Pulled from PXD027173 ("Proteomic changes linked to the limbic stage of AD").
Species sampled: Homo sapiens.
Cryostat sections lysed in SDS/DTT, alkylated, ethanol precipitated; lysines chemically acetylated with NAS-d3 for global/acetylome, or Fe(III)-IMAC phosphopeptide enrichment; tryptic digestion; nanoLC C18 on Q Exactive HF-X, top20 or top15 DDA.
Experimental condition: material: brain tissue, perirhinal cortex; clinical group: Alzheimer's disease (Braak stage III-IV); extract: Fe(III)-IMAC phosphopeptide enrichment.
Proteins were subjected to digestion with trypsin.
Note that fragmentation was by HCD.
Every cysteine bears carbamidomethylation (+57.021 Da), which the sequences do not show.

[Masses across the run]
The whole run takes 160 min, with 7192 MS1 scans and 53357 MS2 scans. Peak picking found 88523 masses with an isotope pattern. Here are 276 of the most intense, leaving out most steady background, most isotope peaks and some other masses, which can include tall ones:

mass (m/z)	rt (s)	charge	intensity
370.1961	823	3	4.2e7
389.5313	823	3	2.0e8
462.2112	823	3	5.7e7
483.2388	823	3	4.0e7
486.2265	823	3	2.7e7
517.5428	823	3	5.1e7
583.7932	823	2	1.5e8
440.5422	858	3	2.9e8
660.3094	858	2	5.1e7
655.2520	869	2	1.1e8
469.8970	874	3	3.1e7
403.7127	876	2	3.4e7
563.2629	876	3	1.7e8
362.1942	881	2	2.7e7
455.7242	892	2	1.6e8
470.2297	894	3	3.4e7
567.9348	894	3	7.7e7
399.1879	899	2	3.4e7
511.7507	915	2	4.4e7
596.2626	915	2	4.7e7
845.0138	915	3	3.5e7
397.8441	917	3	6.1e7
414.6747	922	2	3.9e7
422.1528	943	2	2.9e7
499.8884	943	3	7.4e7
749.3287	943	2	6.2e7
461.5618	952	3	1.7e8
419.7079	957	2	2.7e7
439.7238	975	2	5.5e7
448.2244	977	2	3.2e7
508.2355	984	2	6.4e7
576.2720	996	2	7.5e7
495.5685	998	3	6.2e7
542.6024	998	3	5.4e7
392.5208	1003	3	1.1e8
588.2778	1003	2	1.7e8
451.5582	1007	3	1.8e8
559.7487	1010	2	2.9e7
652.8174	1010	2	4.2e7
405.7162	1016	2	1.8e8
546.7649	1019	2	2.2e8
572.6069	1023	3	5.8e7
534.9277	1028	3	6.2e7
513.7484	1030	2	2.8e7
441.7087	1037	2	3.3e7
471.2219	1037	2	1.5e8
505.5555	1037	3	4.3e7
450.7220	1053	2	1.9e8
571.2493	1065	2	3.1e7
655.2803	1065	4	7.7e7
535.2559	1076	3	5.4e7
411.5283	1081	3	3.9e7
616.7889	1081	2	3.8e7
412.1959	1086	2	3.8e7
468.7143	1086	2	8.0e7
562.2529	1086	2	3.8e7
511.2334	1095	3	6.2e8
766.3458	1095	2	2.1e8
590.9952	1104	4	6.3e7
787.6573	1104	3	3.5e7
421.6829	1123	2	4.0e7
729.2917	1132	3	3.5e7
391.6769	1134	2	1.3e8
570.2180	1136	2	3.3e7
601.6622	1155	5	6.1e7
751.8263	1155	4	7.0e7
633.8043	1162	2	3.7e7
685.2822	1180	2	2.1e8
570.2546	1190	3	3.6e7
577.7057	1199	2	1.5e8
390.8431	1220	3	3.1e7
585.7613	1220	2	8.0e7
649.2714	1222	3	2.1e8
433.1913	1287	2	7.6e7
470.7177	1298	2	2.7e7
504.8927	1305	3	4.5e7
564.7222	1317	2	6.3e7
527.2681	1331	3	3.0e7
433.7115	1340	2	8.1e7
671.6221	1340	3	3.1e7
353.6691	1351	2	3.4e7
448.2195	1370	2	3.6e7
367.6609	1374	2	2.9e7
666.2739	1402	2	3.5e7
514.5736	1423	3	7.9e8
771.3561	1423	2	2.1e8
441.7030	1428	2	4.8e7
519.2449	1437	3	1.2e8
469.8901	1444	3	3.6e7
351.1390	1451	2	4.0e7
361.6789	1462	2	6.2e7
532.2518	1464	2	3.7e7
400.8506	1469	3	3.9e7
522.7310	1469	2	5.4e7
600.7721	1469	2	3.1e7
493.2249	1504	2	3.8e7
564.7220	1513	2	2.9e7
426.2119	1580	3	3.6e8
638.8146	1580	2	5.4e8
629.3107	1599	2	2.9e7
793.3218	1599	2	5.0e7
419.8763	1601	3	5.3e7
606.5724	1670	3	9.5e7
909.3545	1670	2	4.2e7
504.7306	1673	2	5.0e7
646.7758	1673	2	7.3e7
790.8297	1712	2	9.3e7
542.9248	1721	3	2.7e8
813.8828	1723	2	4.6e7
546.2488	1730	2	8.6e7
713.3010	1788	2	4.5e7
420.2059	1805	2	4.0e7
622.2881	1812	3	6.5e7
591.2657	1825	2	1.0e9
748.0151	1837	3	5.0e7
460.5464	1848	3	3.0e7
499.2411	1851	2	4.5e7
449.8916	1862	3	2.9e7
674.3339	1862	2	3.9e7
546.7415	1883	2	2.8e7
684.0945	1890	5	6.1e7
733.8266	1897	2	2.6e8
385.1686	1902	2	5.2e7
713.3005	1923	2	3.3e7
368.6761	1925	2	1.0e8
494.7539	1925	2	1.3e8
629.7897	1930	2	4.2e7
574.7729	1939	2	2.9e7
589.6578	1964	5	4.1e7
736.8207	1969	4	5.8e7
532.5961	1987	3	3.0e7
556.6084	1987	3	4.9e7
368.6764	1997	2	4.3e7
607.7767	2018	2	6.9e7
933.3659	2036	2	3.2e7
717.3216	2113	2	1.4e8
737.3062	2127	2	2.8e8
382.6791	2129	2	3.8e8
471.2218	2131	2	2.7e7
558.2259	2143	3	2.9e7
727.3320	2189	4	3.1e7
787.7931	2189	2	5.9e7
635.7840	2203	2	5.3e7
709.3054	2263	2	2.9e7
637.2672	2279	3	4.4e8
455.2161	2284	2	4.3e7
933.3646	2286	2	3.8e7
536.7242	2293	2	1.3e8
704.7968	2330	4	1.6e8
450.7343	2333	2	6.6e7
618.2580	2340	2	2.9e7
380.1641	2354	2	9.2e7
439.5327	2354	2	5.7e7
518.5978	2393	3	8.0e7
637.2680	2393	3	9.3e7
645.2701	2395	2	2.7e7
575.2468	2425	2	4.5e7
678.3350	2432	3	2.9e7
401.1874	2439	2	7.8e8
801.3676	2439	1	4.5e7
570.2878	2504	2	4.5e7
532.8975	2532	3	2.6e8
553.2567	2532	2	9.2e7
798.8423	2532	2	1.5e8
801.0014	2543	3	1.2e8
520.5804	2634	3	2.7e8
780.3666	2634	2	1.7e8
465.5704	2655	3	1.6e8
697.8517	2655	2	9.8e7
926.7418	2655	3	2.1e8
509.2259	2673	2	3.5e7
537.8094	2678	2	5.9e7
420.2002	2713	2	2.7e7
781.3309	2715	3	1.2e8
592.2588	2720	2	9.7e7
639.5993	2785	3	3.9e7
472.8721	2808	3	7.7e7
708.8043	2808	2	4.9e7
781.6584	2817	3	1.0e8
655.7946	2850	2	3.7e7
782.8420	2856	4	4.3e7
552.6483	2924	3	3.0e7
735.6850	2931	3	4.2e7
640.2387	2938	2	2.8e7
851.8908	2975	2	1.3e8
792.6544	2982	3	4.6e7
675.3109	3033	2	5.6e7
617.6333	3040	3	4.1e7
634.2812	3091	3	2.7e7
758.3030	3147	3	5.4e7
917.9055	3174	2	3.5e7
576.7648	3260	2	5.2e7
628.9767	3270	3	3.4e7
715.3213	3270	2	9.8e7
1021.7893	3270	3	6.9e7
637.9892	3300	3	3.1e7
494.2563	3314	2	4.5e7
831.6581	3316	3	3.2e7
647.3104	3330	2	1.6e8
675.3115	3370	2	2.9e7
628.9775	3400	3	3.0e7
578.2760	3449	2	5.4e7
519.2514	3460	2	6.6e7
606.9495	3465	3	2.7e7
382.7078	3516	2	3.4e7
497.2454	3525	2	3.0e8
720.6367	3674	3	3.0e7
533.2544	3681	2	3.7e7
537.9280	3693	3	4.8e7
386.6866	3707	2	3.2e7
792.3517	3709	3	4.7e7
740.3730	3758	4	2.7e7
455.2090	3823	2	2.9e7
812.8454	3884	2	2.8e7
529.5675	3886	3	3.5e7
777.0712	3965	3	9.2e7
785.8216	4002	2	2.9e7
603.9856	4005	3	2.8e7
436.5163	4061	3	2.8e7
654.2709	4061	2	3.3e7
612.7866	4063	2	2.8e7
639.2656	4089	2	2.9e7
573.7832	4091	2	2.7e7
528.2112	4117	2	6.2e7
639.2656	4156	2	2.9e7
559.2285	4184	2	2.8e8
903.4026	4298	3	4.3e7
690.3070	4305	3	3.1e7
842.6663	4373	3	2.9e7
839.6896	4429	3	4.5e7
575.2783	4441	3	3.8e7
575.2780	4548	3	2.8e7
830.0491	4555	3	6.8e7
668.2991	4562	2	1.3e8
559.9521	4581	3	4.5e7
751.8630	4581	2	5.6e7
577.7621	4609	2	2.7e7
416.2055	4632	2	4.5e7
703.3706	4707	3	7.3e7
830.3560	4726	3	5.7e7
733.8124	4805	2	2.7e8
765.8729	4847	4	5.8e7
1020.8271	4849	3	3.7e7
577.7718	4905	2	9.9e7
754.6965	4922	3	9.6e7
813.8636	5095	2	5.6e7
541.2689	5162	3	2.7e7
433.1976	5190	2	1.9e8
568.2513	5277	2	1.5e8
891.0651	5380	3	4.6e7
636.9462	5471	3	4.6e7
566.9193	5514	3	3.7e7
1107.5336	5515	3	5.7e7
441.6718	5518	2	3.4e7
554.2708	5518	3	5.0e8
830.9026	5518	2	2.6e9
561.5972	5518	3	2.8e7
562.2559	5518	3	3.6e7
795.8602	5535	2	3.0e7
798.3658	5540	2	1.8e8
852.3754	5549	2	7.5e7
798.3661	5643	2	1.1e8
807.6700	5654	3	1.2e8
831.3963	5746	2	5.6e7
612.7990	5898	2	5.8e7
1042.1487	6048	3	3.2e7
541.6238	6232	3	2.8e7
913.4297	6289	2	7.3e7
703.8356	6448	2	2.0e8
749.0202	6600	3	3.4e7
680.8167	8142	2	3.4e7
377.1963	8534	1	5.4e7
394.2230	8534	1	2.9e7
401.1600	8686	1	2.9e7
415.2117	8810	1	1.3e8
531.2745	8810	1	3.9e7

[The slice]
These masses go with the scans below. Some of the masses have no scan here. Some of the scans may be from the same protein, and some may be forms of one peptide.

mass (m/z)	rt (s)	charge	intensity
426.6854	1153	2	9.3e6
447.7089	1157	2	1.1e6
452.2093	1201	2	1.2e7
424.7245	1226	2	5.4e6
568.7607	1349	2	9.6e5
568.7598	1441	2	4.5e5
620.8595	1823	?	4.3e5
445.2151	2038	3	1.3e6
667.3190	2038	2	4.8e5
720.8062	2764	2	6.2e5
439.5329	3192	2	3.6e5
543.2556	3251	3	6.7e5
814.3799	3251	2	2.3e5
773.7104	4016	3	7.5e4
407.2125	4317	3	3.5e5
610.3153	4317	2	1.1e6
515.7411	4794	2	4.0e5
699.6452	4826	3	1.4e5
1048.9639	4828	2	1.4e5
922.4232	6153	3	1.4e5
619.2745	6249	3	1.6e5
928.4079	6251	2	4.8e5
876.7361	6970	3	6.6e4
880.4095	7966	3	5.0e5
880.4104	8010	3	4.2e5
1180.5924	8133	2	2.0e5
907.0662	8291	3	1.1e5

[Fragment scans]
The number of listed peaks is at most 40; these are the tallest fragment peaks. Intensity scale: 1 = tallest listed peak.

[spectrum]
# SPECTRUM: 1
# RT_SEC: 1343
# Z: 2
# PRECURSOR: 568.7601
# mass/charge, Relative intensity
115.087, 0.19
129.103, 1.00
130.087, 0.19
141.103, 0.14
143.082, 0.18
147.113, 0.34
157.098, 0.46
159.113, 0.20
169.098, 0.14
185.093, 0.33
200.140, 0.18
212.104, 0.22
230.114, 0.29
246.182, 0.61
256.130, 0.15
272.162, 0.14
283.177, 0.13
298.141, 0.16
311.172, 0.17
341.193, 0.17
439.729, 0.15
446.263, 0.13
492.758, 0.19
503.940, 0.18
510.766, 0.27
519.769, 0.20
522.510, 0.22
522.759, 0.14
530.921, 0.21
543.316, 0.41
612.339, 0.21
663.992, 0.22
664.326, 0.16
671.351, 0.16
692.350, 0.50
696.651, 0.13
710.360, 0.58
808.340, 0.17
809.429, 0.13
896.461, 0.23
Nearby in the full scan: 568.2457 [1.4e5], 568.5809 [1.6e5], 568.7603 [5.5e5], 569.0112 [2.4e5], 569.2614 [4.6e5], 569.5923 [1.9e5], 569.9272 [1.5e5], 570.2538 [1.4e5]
Fragment annotation:
y6-H3PO4: 710.360
b3: 230.114
y8-H3PO4: 896.461
b3-H2O: 212.104
p-H3PO4++: 519.769
a2: 115.087
b2: 143.082
b4-H2O: 311.172
y6: 808.340
y7-H3PO4: 809.429
First choice: AASVSS[Phospho]LHER (70%) or AASVS[Phospho]SLHER (20%)
These differ only in where the modification sits.
Protein: Kinesin-like protein KIF1A (KIF1A, Q12756)

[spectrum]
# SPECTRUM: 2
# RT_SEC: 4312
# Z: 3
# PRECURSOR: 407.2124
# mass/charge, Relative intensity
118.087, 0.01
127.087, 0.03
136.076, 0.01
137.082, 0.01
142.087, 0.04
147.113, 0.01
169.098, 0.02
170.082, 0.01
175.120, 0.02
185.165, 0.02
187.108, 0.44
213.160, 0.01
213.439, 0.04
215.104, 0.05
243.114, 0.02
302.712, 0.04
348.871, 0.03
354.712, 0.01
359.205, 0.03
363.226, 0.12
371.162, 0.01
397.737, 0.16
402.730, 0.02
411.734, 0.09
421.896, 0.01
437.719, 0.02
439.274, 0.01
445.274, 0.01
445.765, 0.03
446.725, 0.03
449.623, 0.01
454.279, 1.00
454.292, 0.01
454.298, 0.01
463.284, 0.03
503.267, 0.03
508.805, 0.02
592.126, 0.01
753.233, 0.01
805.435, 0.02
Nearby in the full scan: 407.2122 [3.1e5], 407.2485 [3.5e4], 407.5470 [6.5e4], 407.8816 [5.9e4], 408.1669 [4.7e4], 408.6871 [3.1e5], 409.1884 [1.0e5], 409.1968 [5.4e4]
Fragment annotation:
y8-H3PO4++: 454.279
a2: 187.108
y7-H3PO4++: 397.737
y6++: 363.226
b2: 215.104
y8++: 503.267
y3: 359.205
y7++: 446.725
y1: 175.120
y7-H2O++: 437.719
internal VL-CO: 185.165
internal VL: 213.160
y6-NH3++: 354.712
First choice: DVLS[Phospho]PLRPSR (99%)
Protein: Kinesin-like protein KIF1A (KIF1A, Q12756)

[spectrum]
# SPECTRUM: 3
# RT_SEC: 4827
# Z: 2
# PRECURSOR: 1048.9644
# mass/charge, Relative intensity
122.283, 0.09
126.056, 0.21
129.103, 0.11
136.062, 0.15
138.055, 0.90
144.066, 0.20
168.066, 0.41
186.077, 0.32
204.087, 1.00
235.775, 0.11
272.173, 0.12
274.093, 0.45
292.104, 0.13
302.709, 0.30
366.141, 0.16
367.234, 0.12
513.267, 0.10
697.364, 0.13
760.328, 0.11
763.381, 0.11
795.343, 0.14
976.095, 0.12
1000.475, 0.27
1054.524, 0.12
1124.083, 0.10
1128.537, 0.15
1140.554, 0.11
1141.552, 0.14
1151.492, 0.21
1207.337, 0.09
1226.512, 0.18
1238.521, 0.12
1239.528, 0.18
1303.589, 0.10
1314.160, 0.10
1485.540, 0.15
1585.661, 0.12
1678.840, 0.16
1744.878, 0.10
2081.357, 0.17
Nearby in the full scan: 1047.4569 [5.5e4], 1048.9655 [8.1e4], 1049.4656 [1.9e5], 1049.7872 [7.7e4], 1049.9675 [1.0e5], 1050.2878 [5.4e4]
Fragment annotation:
y10: 1151.492
y11-H3PO4 isotope: 1141.552
y7: 795.343
y7-H3PO4: 697.364
y11: 1238.521
y2: 272.173
b8: 760.328
y11-H3PO4: 1140.554
b6: 513.267
First choice: IGGVDASCVSPCVSPTAS[Phospho]PR (60%) or IGGVDASCVSPCVS[Phospho]PTASPR (15%) or IGGVDASCVSPCVSPT[Phospho]ASPR (15%)
These differ only in where the modification sits.
Protein: Gamma-aminobutyric acid type B receptor subunit 2 (GABBR2, O75899)

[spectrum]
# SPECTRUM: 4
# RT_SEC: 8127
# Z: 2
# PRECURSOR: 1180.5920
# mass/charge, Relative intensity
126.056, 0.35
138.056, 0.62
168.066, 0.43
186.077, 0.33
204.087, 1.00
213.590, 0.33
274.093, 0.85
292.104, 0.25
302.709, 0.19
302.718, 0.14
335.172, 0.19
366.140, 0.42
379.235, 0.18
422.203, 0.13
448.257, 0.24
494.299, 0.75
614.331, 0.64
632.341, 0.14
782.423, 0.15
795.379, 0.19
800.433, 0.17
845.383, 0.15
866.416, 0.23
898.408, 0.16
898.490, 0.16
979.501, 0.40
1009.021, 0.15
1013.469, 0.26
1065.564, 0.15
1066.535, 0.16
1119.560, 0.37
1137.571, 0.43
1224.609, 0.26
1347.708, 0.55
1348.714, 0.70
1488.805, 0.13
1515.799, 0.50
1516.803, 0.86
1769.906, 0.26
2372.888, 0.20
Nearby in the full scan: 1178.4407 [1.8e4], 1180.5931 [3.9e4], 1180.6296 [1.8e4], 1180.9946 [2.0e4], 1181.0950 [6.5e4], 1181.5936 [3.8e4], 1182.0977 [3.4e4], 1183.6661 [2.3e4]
Fragment annotation:
b15 isotope: 1516.803
y5: 494.299
b13 isotope: 1348.714
b13: 1347.708
b15: 1515.799
b11: 1137.571
b9: 979.501
b11-H2O: 1119.560
y10: 1013.469
b8: 866.416
b7: 795.379
y4-H2O: 379.235
b10: 1066.535
y9-H2O: 898.408
y8: 845.383
First choice: NPLFDHAALSAPLPAPSS[Phospho]PPALP (80%) or NPLFDHAALSAPLPAPS[Phospho]SPPALP (10%)
These differ only in where the modification sits.
Protein: Neural proliferation differentiation and control protein 1 (NPDC1, Q9NQX5)

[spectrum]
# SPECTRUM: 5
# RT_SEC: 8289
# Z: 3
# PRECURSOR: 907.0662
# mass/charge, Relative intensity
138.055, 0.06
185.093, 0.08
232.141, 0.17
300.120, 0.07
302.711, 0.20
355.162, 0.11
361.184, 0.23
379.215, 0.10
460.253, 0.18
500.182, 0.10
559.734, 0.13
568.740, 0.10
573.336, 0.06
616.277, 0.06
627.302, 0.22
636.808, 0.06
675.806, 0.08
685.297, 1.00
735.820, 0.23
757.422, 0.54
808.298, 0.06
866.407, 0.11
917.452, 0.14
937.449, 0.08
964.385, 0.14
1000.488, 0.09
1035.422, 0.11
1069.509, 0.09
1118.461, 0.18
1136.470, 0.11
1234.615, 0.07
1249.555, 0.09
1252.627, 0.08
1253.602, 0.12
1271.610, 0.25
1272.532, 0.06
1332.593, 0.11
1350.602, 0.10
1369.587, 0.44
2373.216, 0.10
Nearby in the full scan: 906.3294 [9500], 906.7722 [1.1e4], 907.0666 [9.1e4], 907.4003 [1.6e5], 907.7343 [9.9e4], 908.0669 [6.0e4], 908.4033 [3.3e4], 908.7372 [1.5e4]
Fragment annotation:
y12++: 685.297
y7: 757.422
y12: 1369.587
y12-H3PO4: 1271.610
y3: 361.184
y13++: 735.820
y4: 460.253
b11-H2O: 1118.461
y2: 232.141
y8: 917.452
b9: 964.385
y24-H3PO4++: 1253.602
b9-H3PO4: 866.407
b11: 1136.470
b10: 1035.422
b13-H2O: 1332.593
b5-H3PO4: 500.182
y7++: 379.215
b13: 1350.602
b12: 1249.555
y9-H3PO4: 1000.488
b13-H3PO4: 1252.627
a2: 185.093
b10-H3PO4: 937.449
b3: 300.120
b7: 808.298
y11: 1272.532
y5: 573.336
First choice: DPSMS[Phospho]PLGVATLTPSST[Phospho]CPSLVEGR (65%) or DPSMS[Phospho]PLGVATLTPSS[Phospho]TCPSLVEGR (25%) or DPSMS[Phospho]PLGVATLTPS[Phospho]STCPSLVEGR (5%)
These differ only in where the modification sits.
Protein: Kinesin-like protein KIF1A (KIF1A, Q12756)

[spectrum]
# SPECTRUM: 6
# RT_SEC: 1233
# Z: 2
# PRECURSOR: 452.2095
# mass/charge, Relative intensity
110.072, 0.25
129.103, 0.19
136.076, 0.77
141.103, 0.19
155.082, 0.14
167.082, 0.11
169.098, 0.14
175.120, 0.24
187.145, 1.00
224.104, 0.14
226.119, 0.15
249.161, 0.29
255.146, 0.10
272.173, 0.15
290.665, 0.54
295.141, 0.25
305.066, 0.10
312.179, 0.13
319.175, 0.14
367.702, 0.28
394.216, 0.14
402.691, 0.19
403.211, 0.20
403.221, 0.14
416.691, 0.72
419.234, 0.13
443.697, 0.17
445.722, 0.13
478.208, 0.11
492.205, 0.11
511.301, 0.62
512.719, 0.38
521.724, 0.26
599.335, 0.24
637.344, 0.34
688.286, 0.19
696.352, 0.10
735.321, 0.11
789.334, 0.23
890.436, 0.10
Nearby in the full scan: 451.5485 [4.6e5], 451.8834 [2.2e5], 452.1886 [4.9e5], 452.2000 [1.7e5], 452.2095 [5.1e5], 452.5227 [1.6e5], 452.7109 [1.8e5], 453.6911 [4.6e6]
Fragment annotation:
y8++: 416.691
y5: 511.301
y6-H3PO4++: 290.665
y7-H3PO4: 637.344
y8-H3PO4++: 367.702
b4-H3PO4: 295.141
y1: 175.120
a2: 141.103
p-NH3++: 443.697
b3: 226.119
y2: 272.173
internal PG: 155.082
y7-H3PO4++: 319.175
p-H3PO4++: 403.221
b2: 169.098
y7: 735.321
y2-NH3: 255.146
First choice: APGS[Phospho]PAAPR (99%)
Protein: Neural proliferation differentiation and control protein 1 (NPDC1, Q9NQX5)

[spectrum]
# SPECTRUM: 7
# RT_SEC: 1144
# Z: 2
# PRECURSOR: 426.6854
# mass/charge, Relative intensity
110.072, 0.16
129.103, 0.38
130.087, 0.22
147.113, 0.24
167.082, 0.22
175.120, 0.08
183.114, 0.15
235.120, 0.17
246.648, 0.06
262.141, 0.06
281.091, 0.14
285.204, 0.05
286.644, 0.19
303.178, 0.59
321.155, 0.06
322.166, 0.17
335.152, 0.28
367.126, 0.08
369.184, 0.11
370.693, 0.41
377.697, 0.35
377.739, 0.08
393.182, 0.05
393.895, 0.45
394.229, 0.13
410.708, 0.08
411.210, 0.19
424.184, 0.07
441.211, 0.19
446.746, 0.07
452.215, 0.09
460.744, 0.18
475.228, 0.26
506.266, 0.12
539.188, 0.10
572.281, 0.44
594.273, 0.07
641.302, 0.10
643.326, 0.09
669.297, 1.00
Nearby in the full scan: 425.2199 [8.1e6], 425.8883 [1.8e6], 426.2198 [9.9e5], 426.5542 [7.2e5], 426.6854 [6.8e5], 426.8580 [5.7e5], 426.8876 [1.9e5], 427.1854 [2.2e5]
Fragment annotation:
y2: 303.178
y5: 572.281
p-H3PO4++: 377.697
y4: 475.228
y5++: 286.644
b2-H3PO4: 183.114
b2: 281.091
y6-H3PO4: 641.302
b5-H3PO4: 452.215
y1: 175.120
y6-H3PO4++: 321.155
First choice: IS[Phospho]PGDQR (99%)
Protein: Neural proliferation differentiation and control protein 1 (NPDC1, Q9NQX5)

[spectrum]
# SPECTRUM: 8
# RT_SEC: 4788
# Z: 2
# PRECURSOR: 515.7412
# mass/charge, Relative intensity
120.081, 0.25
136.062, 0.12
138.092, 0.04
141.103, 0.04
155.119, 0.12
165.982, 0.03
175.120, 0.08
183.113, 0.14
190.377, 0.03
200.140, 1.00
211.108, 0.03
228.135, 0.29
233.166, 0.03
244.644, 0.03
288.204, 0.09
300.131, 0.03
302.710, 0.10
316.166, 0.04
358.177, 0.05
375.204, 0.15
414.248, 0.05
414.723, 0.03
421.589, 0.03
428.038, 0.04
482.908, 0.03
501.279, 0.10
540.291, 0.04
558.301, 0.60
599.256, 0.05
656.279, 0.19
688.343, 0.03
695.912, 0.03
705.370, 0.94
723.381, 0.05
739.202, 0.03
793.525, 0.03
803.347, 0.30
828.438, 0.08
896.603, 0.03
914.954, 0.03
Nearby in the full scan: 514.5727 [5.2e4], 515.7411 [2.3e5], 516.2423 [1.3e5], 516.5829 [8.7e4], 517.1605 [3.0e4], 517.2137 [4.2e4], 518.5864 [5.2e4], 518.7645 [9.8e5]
Fragment annotation:
a2: 200.140
y7-H3PO4: 705.370
y6-H3PO4: 558.301
y7: 803.347
b2: 228.135
immonium F: 120.081
y6: 656.279
b3: 375.204
y5-H3PO4: 501.279
y2: 288.204
y1: 175.120
b3-NH3: 358.177
y5: 599.256
y4-H3PO4: 414.248
b2-NH3: 211.108
y5++: 300.131
First choice: NLFGSGS[Phospho]LR (90%) or NLFGS[Phospho]GSLR (10%)
These differ only in where the modification sits.
Protein: Kinesin-like protein KIF1A (KIF1A, Q12756)

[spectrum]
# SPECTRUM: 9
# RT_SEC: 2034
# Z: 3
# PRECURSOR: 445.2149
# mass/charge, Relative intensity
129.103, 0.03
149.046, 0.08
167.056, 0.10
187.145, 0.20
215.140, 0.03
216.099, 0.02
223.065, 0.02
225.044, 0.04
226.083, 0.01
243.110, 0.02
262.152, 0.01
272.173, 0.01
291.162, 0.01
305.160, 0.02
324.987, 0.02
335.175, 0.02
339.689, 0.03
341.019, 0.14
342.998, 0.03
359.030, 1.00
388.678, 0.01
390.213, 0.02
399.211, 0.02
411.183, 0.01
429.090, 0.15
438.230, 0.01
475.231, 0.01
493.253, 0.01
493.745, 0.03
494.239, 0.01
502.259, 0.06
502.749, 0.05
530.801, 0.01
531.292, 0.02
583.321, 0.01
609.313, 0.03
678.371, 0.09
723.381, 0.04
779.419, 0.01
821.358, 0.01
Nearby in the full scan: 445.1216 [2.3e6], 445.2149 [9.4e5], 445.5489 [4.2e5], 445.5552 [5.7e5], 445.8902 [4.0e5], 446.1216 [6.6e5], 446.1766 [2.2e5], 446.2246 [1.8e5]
Fragment annotation:
a2: 187.145
y6-H3PO4: 678.371
y6-H3PO4++: 339.689
b2: 215.140
y3: 399.211
y7-H3PO4++: 390.213
y5-H3PO4++: 291.162
y6++: 388.678
y2: 262.152
y7-H3PO4: 779.419
First choice: TLQNTPS[Phospho]LHSR (99%)
Protein: Peroxisomal membrane protein PEX16 (PEX16, Q9Y5Y5)

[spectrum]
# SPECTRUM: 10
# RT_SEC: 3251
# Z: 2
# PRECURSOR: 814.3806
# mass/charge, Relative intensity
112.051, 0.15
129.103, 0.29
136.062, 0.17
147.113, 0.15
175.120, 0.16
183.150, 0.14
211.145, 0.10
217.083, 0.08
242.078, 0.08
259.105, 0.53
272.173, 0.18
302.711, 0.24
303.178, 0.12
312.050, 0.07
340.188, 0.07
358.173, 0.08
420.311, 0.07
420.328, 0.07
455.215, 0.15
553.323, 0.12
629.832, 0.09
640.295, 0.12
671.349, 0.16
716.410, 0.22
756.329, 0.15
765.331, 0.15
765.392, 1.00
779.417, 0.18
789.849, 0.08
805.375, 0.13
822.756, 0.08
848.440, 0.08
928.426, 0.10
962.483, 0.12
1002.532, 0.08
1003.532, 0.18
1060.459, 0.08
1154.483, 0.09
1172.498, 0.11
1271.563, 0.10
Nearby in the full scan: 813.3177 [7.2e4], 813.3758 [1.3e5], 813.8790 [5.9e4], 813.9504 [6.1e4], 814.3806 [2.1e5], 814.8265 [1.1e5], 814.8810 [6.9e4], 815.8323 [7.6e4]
Fragment annotation:
p-H3PO4++: 765.392
y6: 779.417
y1: 175.120
b4: 455.215
a2: 183.150
p-H2O++: 805.375
y8-H3PO4: 962.483
y4: 553.323
y2: 303.178
b2: 211.145
y8: 1060.459
y7-H3PO4: 848.440
b3: 340.188
First choice: PIEDINS[Phospho]PEHIQR (99%)
Protein: Gamma-aminobutyric acid type B receptor subunit 2 (GABBR2, O75899)

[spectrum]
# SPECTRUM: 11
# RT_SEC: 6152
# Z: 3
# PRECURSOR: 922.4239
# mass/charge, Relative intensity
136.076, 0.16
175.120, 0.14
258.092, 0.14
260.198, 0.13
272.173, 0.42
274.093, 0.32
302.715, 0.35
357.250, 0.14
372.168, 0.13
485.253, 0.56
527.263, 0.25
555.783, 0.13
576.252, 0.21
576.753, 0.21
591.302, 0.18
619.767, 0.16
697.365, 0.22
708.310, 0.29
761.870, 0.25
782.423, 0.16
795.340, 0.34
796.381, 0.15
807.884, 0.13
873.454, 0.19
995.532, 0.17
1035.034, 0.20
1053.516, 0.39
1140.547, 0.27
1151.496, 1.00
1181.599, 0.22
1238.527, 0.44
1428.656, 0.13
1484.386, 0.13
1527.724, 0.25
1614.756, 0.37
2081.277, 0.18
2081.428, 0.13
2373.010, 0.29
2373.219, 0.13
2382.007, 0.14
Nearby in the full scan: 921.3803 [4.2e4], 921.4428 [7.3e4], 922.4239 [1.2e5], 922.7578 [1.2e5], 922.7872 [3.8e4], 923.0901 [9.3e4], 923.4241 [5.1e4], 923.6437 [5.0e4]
Fragment annotation:
y10: 1151.496
b4: 485.253
y11: 1238.527
y2: 272.173
y10-H3PO4: 1053.516
b16: 1614.756
y7: 795.340
y6: 708.310
y11-H3PO4: 1140.547
y10-H3PO4++: 527.263
b15: 1527.724
y7-H3PO4: 697.365
b12: 1181.599
y10++ isotope: 576.753
y10++: 576.252
b12++: 591.302
b10: 995.532
y11++: 619.767
immonium Y: 136.076
b7: 782.423
internal PC: 258.092
y1: 175.120
b16++: 807.884
b3: 372.168
b14: 1428.656
b11++: 555.783
First choice: HAYLPSIGGVDASCVSPCVSPTAS[Phospho]PR (90%) or HAYLPSIGGVDASCVSPCVSPT[Phospho]ASPR (5%)
These differ only in where the modification sits.
Protein: Gamma-aminobutyric acid type B receptor subunit 2 (GABBR2, O75899)

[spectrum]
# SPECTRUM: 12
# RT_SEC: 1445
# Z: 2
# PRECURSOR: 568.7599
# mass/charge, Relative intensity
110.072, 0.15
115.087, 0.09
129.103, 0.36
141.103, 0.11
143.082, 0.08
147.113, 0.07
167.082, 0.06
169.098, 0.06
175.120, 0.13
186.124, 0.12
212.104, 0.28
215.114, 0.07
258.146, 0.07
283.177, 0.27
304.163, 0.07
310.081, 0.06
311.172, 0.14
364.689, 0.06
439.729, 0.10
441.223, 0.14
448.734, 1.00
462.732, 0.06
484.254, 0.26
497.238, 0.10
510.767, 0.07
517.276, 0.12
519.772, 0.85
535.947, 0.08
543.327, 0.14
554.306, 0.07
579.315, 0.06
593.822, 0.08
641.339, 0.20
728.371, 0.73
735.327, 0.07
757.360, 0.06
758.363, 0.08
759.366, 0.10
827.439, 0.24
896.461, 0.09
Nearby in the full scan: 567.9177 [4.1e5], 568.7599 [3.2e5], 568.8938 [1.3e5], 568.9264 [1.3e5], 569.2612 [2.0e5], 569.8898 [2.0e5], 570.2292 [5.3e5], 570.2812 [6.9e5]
Fragment annotation:
y8-H3PO4++: 448.734
p-H3PO4++: 519.772
y6: 728.371
b3-H3PO4: 212.104
y9-H3PO4++: 484.254
y7: 827.439
y5: 641.339
immonium H: 110.072
y3: 441.223
b4-H3PO4: 311.172
y1: 175.120
y8-H3PO4: 896.461
a2: 115.087
b2: 143.082
y2: 304.163
y4: 554.306
y6++: 364.689
b3: 310.081
First choice: AAS[Phospho]VSSLHER (99%)
Protein: Kinesin-like protein KIF1A (KIF1A, Q12756)

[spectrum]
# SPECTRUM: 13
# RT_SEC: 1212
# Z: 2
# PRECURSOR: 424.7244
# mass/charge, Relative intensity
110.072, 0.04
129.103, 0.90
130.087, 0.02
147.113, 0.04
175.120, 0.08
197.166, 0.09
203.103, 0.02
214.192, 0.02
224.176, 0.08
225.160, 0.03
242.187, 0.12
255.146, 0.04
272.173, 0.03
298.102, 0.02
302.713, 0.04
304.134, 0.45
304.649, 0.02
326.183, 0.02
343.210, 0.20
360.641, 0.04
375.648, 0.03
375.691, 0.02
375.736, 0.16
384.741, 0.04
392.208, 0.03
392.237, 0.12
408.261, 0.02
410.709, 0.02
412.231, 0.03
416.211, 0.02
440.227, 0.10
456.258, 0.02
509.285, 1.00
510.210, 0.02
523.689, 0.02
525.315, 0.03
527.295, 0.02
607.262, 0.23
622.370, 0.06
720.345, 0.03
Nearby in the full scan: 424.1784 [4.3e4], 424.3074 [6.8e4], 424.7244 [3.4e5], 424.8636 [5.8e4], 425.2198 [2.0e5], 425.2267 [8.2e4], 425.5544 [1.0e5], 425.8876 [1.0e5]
Fragment annotation:
y5-H3PO4: 509.285
y5++: 304.134
y5: 607.262
y3: 343.210
p-H3PO4++: 375.736
b2: 242.187
b2-H2O: 224.176
y1: 175.120
y6-H3PO4: 622.370
y5-H3PO4++: 255.146
y6: 720.345
b2-NH3: 225.160
y4-H3PO4: 412.231
y4: 510.210
a2: 214.192
b4-H3PO4: 408.261
y3-NH3: 326.183
p-NH3++: 416.211
First choice: KLPS[Phospho]PAR (99%)
Protein: Kinesin-like protein KIF1A (KIF1A, Q12756)

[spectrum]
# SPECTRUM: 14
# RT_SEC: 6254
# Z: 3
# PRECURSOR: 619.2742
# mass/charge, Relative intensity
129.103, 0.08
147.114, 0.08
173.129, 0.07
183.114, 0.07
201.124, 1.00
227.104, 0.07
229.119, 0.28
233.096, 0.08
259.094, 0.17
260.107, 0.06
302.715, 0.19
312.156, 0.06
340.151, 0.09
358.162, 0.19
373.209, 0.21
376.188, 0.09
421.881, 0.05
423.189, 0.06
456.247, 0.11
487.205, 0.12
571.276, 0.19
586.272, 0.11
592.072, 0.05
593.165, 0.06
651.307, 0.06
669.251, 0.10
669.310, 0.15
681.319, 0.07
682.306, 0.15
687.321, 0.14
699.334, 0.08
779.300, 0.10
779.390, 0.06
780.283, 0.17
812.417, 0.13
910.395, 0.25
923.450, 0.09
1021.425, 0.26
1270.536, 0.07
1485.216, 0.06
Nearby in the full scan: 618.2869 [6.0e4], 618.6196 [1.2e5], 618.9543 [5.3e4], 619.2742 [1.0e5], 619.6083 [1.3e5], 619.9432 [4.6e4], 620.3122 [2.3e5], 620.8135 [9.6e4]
Fragment annotation:
a2: 201.124
b2: 229.119
y8-NH3: 1021.425
y7: 910.395
y3: 373.209
y5-H3PO4: 571.276
b3: 358.162
internal EE: 259.094
y6-NH3: 780.283
b6-H2O: 669.310
b6: 687.321
y7-H3PO4: 812.417
b4: 487.205
b5: 586.272
y4-H3PO4: 456.247
y6-H2O: 779.300
y5: 669.251
b3-H2O: 340.151
y1: 147.114
y1-H2O: 129.103
internal TM: 233.096
y6-H3PO4: 699.334
y10: 1270.536
internal PE: 227.104
internal MQ: 260.107
First choice: DLEEVTMQLQDT[Phospho]PEK (99%)
Protein: Gamma-aminobutyric acid type B receptor subunit 2 (GABBR2, O75899)

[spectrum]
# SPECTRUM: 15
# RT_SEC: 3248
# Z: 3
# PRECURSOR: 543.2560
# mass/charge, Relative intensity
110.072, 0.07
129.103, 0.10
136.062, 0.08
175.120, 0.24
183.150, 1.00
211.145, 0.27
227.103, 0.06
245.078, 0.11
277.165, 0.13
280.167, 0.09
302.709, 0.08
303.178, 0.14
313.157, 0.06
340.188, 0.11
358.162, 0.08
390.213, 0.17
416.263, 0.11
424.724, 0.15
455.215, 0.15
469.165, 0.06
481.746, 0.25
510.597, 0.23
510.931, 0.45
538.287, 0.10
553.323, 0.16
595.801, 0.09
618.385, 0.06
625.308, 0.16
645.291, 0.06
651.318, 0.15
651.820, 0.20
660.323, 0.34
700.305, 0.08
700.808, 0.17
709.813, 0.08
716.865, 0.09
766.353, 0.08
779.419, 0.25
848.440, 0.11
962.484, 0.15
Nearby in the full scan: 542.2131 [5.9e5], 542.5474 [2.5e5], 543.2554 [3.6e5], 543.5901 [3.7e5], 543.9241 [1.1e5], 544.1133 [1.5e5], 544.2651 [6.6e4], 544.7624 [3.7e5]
Same neutral mass as scan 10, in a different charge state and at about the same time. The peaks in common include that scan's b2, b3, b4, y1, y2, y4 and y6.
Fragment annotation:
a2: 183.150
y11-H3PO4++: 660.323
b2: 211.145
y8-H3PO4++: 481.746
y6: 779.419
y1: 175.120
p-H3PO4+++: 510.597
y6++: 390.213
y4: 553.323
y7-H3PO4++: 424.724
b4: 455.215
y8-H3PO4: 962.484
y2: 303.178
y4++: 277.165
internal ED: 245.078
y3: 416.263
y7-H3PO4: 848.440
b3: 340.188
y9-H3PO4++: 538.287
y10-H3PO4++: 595.801
y12-H3PO4++: 716.865
internal IED: 358.162
y11-H2O++: 700.305
immonium H: 110.072
internal PE: 227.103
First choice: PIEDINS[Phospho]PEHIQR (99%)
Protein: Gamma-aminobutyric acid type B receptor subunit 2 (GABBR2, O75899)

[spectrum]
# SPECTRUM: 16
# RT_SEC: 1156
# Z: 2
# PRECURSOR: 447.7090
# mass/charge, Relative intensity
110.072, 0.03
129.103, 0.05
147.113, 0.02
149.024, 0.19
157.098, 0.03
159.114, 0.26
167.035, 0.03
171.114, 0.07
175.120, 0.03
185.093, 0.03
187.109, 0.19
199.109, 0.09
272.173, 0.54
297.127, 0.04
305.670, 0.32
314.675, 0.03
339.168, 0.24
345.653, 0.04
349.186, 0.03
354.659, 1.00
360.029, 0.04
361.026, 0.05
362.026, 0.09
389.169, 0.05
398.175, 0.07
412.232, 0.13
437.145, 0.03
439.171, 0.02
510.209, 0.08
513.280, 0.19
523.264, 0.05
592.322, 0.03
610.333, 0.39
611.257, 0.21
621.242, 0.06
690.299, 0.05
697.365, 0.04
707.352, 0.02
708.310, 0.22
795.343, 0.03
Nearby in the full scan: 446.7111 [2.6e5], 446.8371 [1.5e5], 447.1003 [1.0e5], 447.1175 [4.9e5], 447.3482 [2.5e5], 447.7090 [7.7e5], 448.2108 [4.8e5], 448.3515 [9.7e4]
Relative to scan 11, this peptide measures about 1870.85 Da lighter. The peaks in common include scan 11's y1, y2, y6 and y7.
Fragment annotation:
y6++: 354.659
y2: 272.173
y6-H3PO4: 610.333
y6-H3PO4++: 305.670
a2: 159.114
y6: 708.310
y5: 611.257
b2: 187.109
y5-H3PO4: 513.280
y4-H3PO4: 412.232
internal PT: 199.109
y4: 510.209
internal PT-CO: 171.114
y7++: 398.175
y6-H2O: 690.299
y7-H2O++: 389.169
y7-H3PO4: 697.365
y6-H2O++: 345.653
y5-H2O++: 297.127
y7: 795.343
y1: 175.120
internal PTAS[Phospho]: 437.145
internal SP-CO: 157.098
y7-H3PO4++: 349.186
internal SP: 185.093
y3: 439.171
First choice: VSPTAS[Phospho]PR (99%)
Protein: Gamma-aminobutyric acid type B receptor subunit 2 (GABBR2, O75899)

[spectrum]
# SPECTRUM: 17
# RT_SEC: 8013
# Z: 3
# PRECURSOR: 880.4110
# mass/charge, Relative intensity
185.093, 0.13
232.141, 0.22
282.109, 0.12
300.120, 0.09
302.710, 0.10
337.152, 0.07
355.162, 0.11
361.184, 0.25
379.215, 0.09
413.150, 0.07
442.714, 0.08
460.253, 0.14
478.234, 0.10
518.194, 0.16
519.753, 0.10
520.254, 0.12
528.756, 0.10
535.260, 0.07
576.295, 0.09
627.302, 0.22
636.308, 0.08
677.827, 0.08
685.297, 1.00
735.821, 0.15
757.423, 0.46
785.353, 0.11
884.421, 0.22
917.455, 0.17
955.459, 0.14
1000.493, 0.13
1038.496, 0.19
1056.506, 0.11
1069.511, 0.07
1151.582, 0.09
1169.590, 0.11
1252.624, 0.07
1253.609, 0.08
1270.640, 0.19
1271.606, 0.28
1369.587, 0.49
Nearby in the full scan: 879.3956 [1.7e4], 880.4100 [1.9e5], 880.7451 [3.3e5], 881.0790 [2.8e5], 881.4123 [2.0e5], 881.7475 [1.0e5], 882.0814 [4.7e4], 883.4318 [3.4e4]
Fragment annotation:
y12++: 685.297
y12: 1369.587
y7: 757.423
y12-H3PO4: 1271.606
y3: 361.184
b9: 884.421
y2: 232.141
b13: 1270.640
b11-H2O: 1038.496
y8: 917.455
b5: 518.194
y13++: 735.821
y4: 460.253
b10: 955.459
y9-H3PO4: 1000.493
a2: 185.093
b3-H2O: 282.109
b8: 785.353
b12: 1169.590
b11: 1056.506
b3: 300.120
b12-H2O: 1151.582
y7++: 379.215
y12-H3PO4++: 636.308
b13-H2O: 1252.624
b4-H2O: 413.150
First choice: DPSMSPLGVATLTPSST[Phospho]CPSLVEGR (75%) or DPSMSPLGVATLTPSS[Phospho]TCPSLVEGR (15%) or DPSMSPLGVATLTPS[Phospho]STCPSLVEGR (5%)
These differ only in where the modification sits.
Protein: Kinesin-like protein KIF1A (KIF1A, Q12756)

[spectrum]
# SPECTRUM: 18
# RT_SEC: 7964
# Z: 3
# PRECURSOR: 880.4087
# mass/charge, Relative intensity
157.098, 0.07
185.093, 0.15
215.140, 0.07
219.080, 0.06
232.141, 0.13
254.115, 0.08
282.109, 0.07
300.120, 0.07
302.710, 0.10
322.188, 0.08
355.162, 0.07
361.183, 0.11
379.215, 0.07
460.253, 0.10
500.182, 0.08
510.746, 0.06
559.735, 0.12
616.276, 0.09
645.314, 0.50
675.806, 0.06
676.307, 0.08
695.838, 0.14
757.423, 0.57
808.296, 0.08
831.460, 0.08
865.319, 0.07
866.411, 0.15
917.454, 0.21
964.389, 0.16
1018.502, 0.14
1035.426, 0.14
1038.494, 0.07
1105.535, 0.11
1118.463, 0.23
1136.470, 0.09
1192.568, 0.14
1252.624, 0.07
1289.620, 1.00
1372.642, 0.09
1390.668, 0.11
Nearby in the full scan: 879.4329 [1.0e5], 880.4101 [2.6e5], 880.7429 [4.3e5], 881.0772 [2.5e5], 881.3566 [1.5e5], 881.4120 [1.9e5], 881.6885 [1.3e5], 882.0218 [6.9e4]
Fragment annotation:
y12: 1289.620
y7: 757.423
y12++: 645.314
b11-H2O: 1118.463
y8: 917.454
b9: 964.389
a2: 185.093
b9-H3PO4: 866.411
y9: 1018.502
b10: 1035.426
y11: 1192.568
y13++: 695.838
y2: 232.141
y13: 1390.668
y3: 361.183
y10: 1105.535
y4: 460.253
b11: 1136.470
b7: 808.296
b5-H3PO4: 500.182
b13-H3PO4: 1252.624
b11-H3PO4: 1038.494
b3: 300.120
b8: 865.319
y7++: 379.215
internal TL: 215.140
b3-H2O: 282.109
internal GV: 157.098
internal SM: 219.080
First choice: DPSMS[Phospho]PLGVATLTPSSTCPSLVEGR (95%)
Protein: Kinesin-like protein KIF1A (KIF1A, Q12756)

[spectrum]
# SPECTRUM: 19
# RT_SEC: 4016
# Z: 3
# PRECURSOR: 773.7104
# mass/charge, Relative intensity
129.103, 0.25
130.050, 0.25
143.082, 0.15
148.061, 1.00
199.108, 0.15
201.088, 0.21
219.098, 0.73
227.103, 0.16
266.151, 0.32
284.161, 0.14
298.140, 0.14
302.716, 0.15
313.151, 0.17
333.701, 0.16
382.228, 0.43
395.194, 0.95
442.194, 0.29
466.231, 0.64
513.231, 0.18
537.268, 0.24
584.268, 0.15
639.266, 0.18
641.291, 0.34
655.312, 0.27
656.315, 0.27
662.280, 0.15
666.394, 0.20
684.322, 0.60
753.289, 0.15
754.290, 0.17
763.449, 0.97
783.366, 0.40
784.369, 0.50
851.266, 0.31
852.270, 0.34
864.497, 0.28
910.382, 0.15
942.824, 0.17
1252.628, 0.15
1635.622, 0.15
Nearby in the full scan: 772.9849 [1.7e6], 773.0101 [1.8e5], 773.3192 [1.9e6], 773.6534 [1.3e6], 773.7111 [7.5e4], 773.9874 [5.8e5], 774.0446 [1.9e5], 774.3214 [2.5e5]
Fragment annotation:
y7: 763.449
y7++: 382.228
internal VSP-H2O: 266.151
y8: 864.497
y6: 666.394
b9++: 513.231
b5-H2O: 639.266
y6++: 333.701
b8-H2O: 910.382
internal VSP: 284.161
First choice: RFS[Phospho]VSPSSPSSQQTPPPVTPR (25%) or RFSVS[Phospho]PSSPSSQQTPPPVTPR (25%) or other (50%)
These differ only in where the modification sits.
Protein: Dedicator of cytokinesis protein 1 (DOCK1, Q14185), if the peptide is right

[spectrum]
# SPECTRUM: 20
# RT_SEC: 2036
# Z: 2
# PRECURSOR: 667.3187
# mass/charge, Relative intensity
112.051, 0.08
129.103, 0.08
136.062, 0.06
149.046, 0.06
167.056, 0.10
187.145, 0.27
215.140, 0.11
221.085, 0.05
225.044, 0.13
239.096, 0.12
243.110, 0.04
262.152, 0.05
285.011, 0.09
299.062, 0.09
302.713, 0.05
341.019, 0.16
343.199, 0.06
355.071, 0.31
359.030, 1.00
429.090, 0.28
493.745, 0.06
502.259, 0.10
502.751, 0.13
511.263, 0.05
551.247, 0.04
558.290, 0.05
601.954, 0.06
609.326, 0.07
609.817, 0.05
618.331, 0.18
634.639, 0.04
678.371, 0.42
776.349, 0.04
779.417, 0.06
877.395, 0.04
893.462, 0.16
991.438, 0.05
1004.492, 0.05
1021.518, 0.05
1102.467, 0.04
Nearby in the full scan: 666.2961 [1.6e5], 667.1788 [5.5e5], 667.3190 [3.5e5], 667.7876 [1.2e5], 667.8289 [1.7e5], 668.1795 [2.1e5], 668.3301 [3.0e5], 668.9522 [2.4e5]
Fragment annotation:
y6-H3PO4: 678.371
a2: 187.145
p-H3PO4++: 618.331
y8-H3PO4: 893.462
b2: 215.140
y7-H3PO4: 779.417
b3: 343.199
y9-H3PO4++: 511.263
b5: 558.290
y8: 991.438
y2: 262.152
y9-H3PO4: 1021.518
y9-H2O++: 551.247
y9-NH3: 1102.467
y7: 877.395
y6: 776.349
First choice: TLQNTPS[Phospho]LHSR (95%)
Protein: Peroxisomal membrane protein PEX16 (PEX16, Q9Y5Y5)

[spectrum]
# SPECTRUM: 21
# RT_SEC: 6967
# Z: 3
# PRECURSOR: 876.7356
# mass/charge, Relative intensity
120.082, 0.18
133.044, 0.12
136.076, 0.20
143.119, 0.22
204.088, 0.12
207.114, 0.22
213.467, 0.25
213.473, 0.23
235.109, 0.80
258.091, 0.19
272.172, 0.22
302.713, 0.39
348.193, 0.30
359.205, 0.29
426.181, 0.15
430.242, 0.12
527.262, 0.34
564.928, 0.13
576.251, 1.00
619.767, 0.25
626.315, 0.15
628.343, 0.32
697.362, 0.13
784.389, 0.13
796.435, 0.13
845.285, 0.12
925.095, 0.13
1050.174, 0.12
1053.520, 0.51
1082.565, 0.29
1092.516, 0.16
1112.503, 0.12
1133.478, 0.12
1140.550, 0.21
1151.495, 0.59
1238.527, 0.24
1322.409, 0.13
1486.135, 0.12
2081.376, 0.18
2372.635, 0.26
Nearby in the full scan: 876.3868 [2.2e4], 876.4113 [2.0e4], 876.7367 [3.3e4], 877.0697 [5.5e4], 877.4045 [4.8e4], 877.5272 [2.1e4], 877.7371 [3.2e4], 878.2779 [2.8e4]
Compared with scan 11, the neutral mass is about 137.06 Da lighter. Shared peaks include that scan's y2, y10, y10++, y11 and y11++. Shifted by that mass: scan 11's b3 to 235.109 (b2 here), b4 to 348.193 (b3 here).
Fragment annotation:
y10++: 576.251
b2: 235.109
y10: 1151.495
y10-H3PO4: 1053.520
y10-H3PO4++: 527.262
y6: 628.343
b3: 348.193
y3: 359.205
y11++: 619.767
y11: 1238.527
y2: 272.172
a2: 207.114
y11-H3PO4: 1140.550
immonium Y: 136.076
internal PC: 258.091
y7-H3PO4: 697.362
y8-H3PO4: 796.435
immonium C(cam): 133.044
y4: 430.242
y10-H2O: 1133.478
First choice: AYLPSIGGVDASCVSPCVS[Phospho]PTASPR (90%)
Protein: Gamma-aminobutyric acid type B receptor subunit 2 (GABBR2, O75899)

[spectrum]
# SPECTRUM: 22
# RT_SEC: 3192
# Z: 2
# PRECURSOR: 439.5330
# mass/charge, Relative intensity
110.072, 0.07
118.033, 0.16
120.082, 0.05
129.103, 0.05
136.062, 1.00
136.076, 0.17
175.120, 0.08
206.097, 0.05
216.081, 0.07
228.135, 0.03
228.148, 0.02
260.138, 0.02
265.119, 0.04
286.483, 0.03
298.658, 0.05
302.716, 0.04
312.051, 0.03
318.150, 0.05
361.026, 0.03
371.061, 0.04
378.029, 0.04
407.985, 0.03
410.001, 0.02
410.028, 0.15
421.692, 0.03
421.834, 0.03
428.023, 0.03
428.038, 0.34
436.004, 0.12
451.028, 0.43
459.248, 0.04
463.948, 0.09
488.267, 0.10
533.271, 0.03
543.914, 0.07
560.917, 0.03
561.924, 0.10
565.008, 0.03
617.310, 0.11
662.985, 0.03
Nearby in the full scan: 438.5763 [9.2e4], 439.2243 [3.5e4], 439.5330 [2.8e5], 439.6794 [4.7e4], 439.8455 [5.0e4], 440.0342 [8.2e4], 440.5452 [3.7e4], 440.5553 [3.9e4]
Fragment annotation: -
First choice: no confident match

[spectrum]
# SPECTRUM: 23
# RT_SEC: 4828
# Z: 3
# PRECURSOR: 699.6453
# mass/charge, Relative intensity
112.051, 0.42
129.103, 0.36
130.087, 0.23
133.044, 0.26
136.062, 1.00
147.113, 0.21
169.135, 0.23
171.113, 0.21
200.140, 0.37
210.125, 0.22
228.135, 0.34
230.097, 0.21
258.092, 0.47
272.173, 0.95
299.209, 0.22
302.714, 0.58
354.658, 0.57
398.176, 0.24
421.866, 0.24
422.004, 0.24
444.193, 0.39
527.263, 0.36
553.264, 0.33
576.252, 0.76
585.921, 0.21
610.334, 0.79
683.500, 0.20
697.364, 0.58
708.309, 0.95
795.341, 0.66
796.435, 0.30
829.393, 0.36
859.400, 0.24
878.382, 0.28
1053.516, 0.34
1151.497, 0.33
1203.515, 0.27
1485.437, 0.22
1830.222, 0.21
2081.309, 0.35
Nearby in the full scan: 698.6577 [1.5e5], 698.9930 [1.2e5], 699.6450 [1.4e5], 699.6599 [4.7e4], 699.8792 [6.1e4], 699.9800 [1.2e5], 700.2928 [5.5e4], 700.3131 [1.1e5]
Relative to scan 21, the neutral mass is about 531.27 Da lighter. Shared peaks include that scan's y2, y10 and y10++.
Fragment annotation:
y6: 708.309
y2: 272.173
y6-H3PO4: 610.334
y10++: 576.252
y7: 795.341
y7-H3PO4: 697.364
y6++: 354.658
internal PC: 258.092
internal CVSP: 444.193
a3: 200.140
y10-H3PO4++: 527.263
b3: 228.135
y10-H3PO4: 1053.516
y10: 1151.497
y8-H3PO4: 796.435
b12: 1203.515
immonium C(cam): 133.044
b9: 859.400
y7++: 398.176
b3-H2O: 210.125
b2: 171.113
internal PC-CO: 230.097
First choice: IGGVDASCVSPCVSPTAS[Phospho]PR (85%) or other (15%)
Protein: Gamma-aminobutyric acid type B receptor subunit 2 (GABBR2, O75899)

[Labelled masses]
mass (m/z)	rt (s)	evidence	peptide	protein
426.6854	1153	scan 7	IS[Phospho]PGDQR	NPDC1
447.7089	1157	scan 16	VSPTAS[Phospho]PR	GABBR2
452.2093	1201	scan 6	APGS[Phospho]PAAPR	NPDC1
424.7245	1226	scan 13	KLPS[Phospho]PAR	KIF1A
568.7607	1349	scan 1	AASVSS[Phospho]LHER (site uncertain)	KIF1A
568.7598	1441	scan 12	AAS[Phospho]VSSLHER	KIF1A
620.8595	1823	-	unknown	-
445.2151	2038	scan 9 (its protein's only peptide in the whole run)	TLQNTPS[Phospho]LHSR	PEX16 (rests on one peptide)
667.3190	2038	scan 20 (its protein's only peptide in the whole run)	TLQNTPS[Phospho]LHSR	PEX16 (rests on one peptide)
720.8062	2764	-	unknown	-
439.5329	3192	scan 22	unknown	-
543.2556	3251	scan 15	PIEDINS[Phospho]PEHIQR	GABBR2
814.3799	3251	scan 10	PIEDINS[Phospho]PEHIQR	GABBR2
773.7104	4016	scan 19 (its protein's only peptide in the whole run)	RFS[Phospho]VSPSSPSSQQTPPPVTPR (only a guess)	DOCK1, if the peptide is right (rests on one peptide)
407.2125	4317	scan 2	DVLS[Phospho]PLRPSR	KIF1A
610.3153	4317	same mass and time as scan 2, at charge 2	DVLS[Phospho]PLRPSR	KIF1A
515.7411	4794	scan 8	NLFGSGS[Phospho]LR (site uncertain)	KIF1A
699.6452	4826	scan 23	IGGVDASCVSPCVSPTAS[Phospho]PR	GABBR2
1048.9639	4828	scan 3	IGGVDASCVSPCVSPTAS[Phospho]PR (site uncertain)	GABBR2
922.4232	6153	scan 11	HAYLPSIGGVDASCVSPCVSPTAS[Phospho]PR (site uncertain)	GABBR2
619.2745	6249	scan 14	DLEEVTMQLQDT[Phospho]PEK	GABBR2
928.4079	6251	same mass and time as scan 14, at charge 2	DLEEVTMQLQDT[Phospho]PEK	GABBR2
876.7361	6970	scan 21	AYLPSIGGVDASCVSPCVS[Phospho]PTASPR	GABBR2
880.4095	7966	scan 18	DPSMS[Phospho]PLGVATLTPSSTCPSLVEGR	KIF1A
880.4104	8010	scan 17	DPSMSPLGVATLTPSST[Phospho]CPSLVEGR (site uncertain)	KIF1A
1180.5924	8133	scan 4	NPLFDHAALSAPLPAPSS[Phospho]PPALP (site uncertain)	NPDC1
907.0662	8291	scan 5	DPSMS[Phospho]PLGVATLTPSST[Phospho]CPSLVEGR (site uncertain)	KIF1A

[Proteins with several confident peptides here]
- Scans 1, 2, 5, 8, 12, 13, 17 and 18: 5 peptides of Kinesin-like protein KIF1A (KIF1A, Q12756). These scans cover residues 414-423, 1091-1100, 1306-1314, 1491-1515 and 1545-1551 of its 1690 residues.
- Scans 3, 10, 11, 14, 15, 16, 21 and 23: 6 peptides of Gamma-aminobutyric acid type B receptor subunit 2 (GABBR2, O75899). These scans cover residues 808-822, 878-890 and 901-926 of its 941 residues.
- Scans 4, 6 and 7: 3 peptides of Neural proliferation differentiation and control protein 1 (NPDC1, Q9NQX5). These scans cover residues 226-241 and 303-325 of its 325 residues.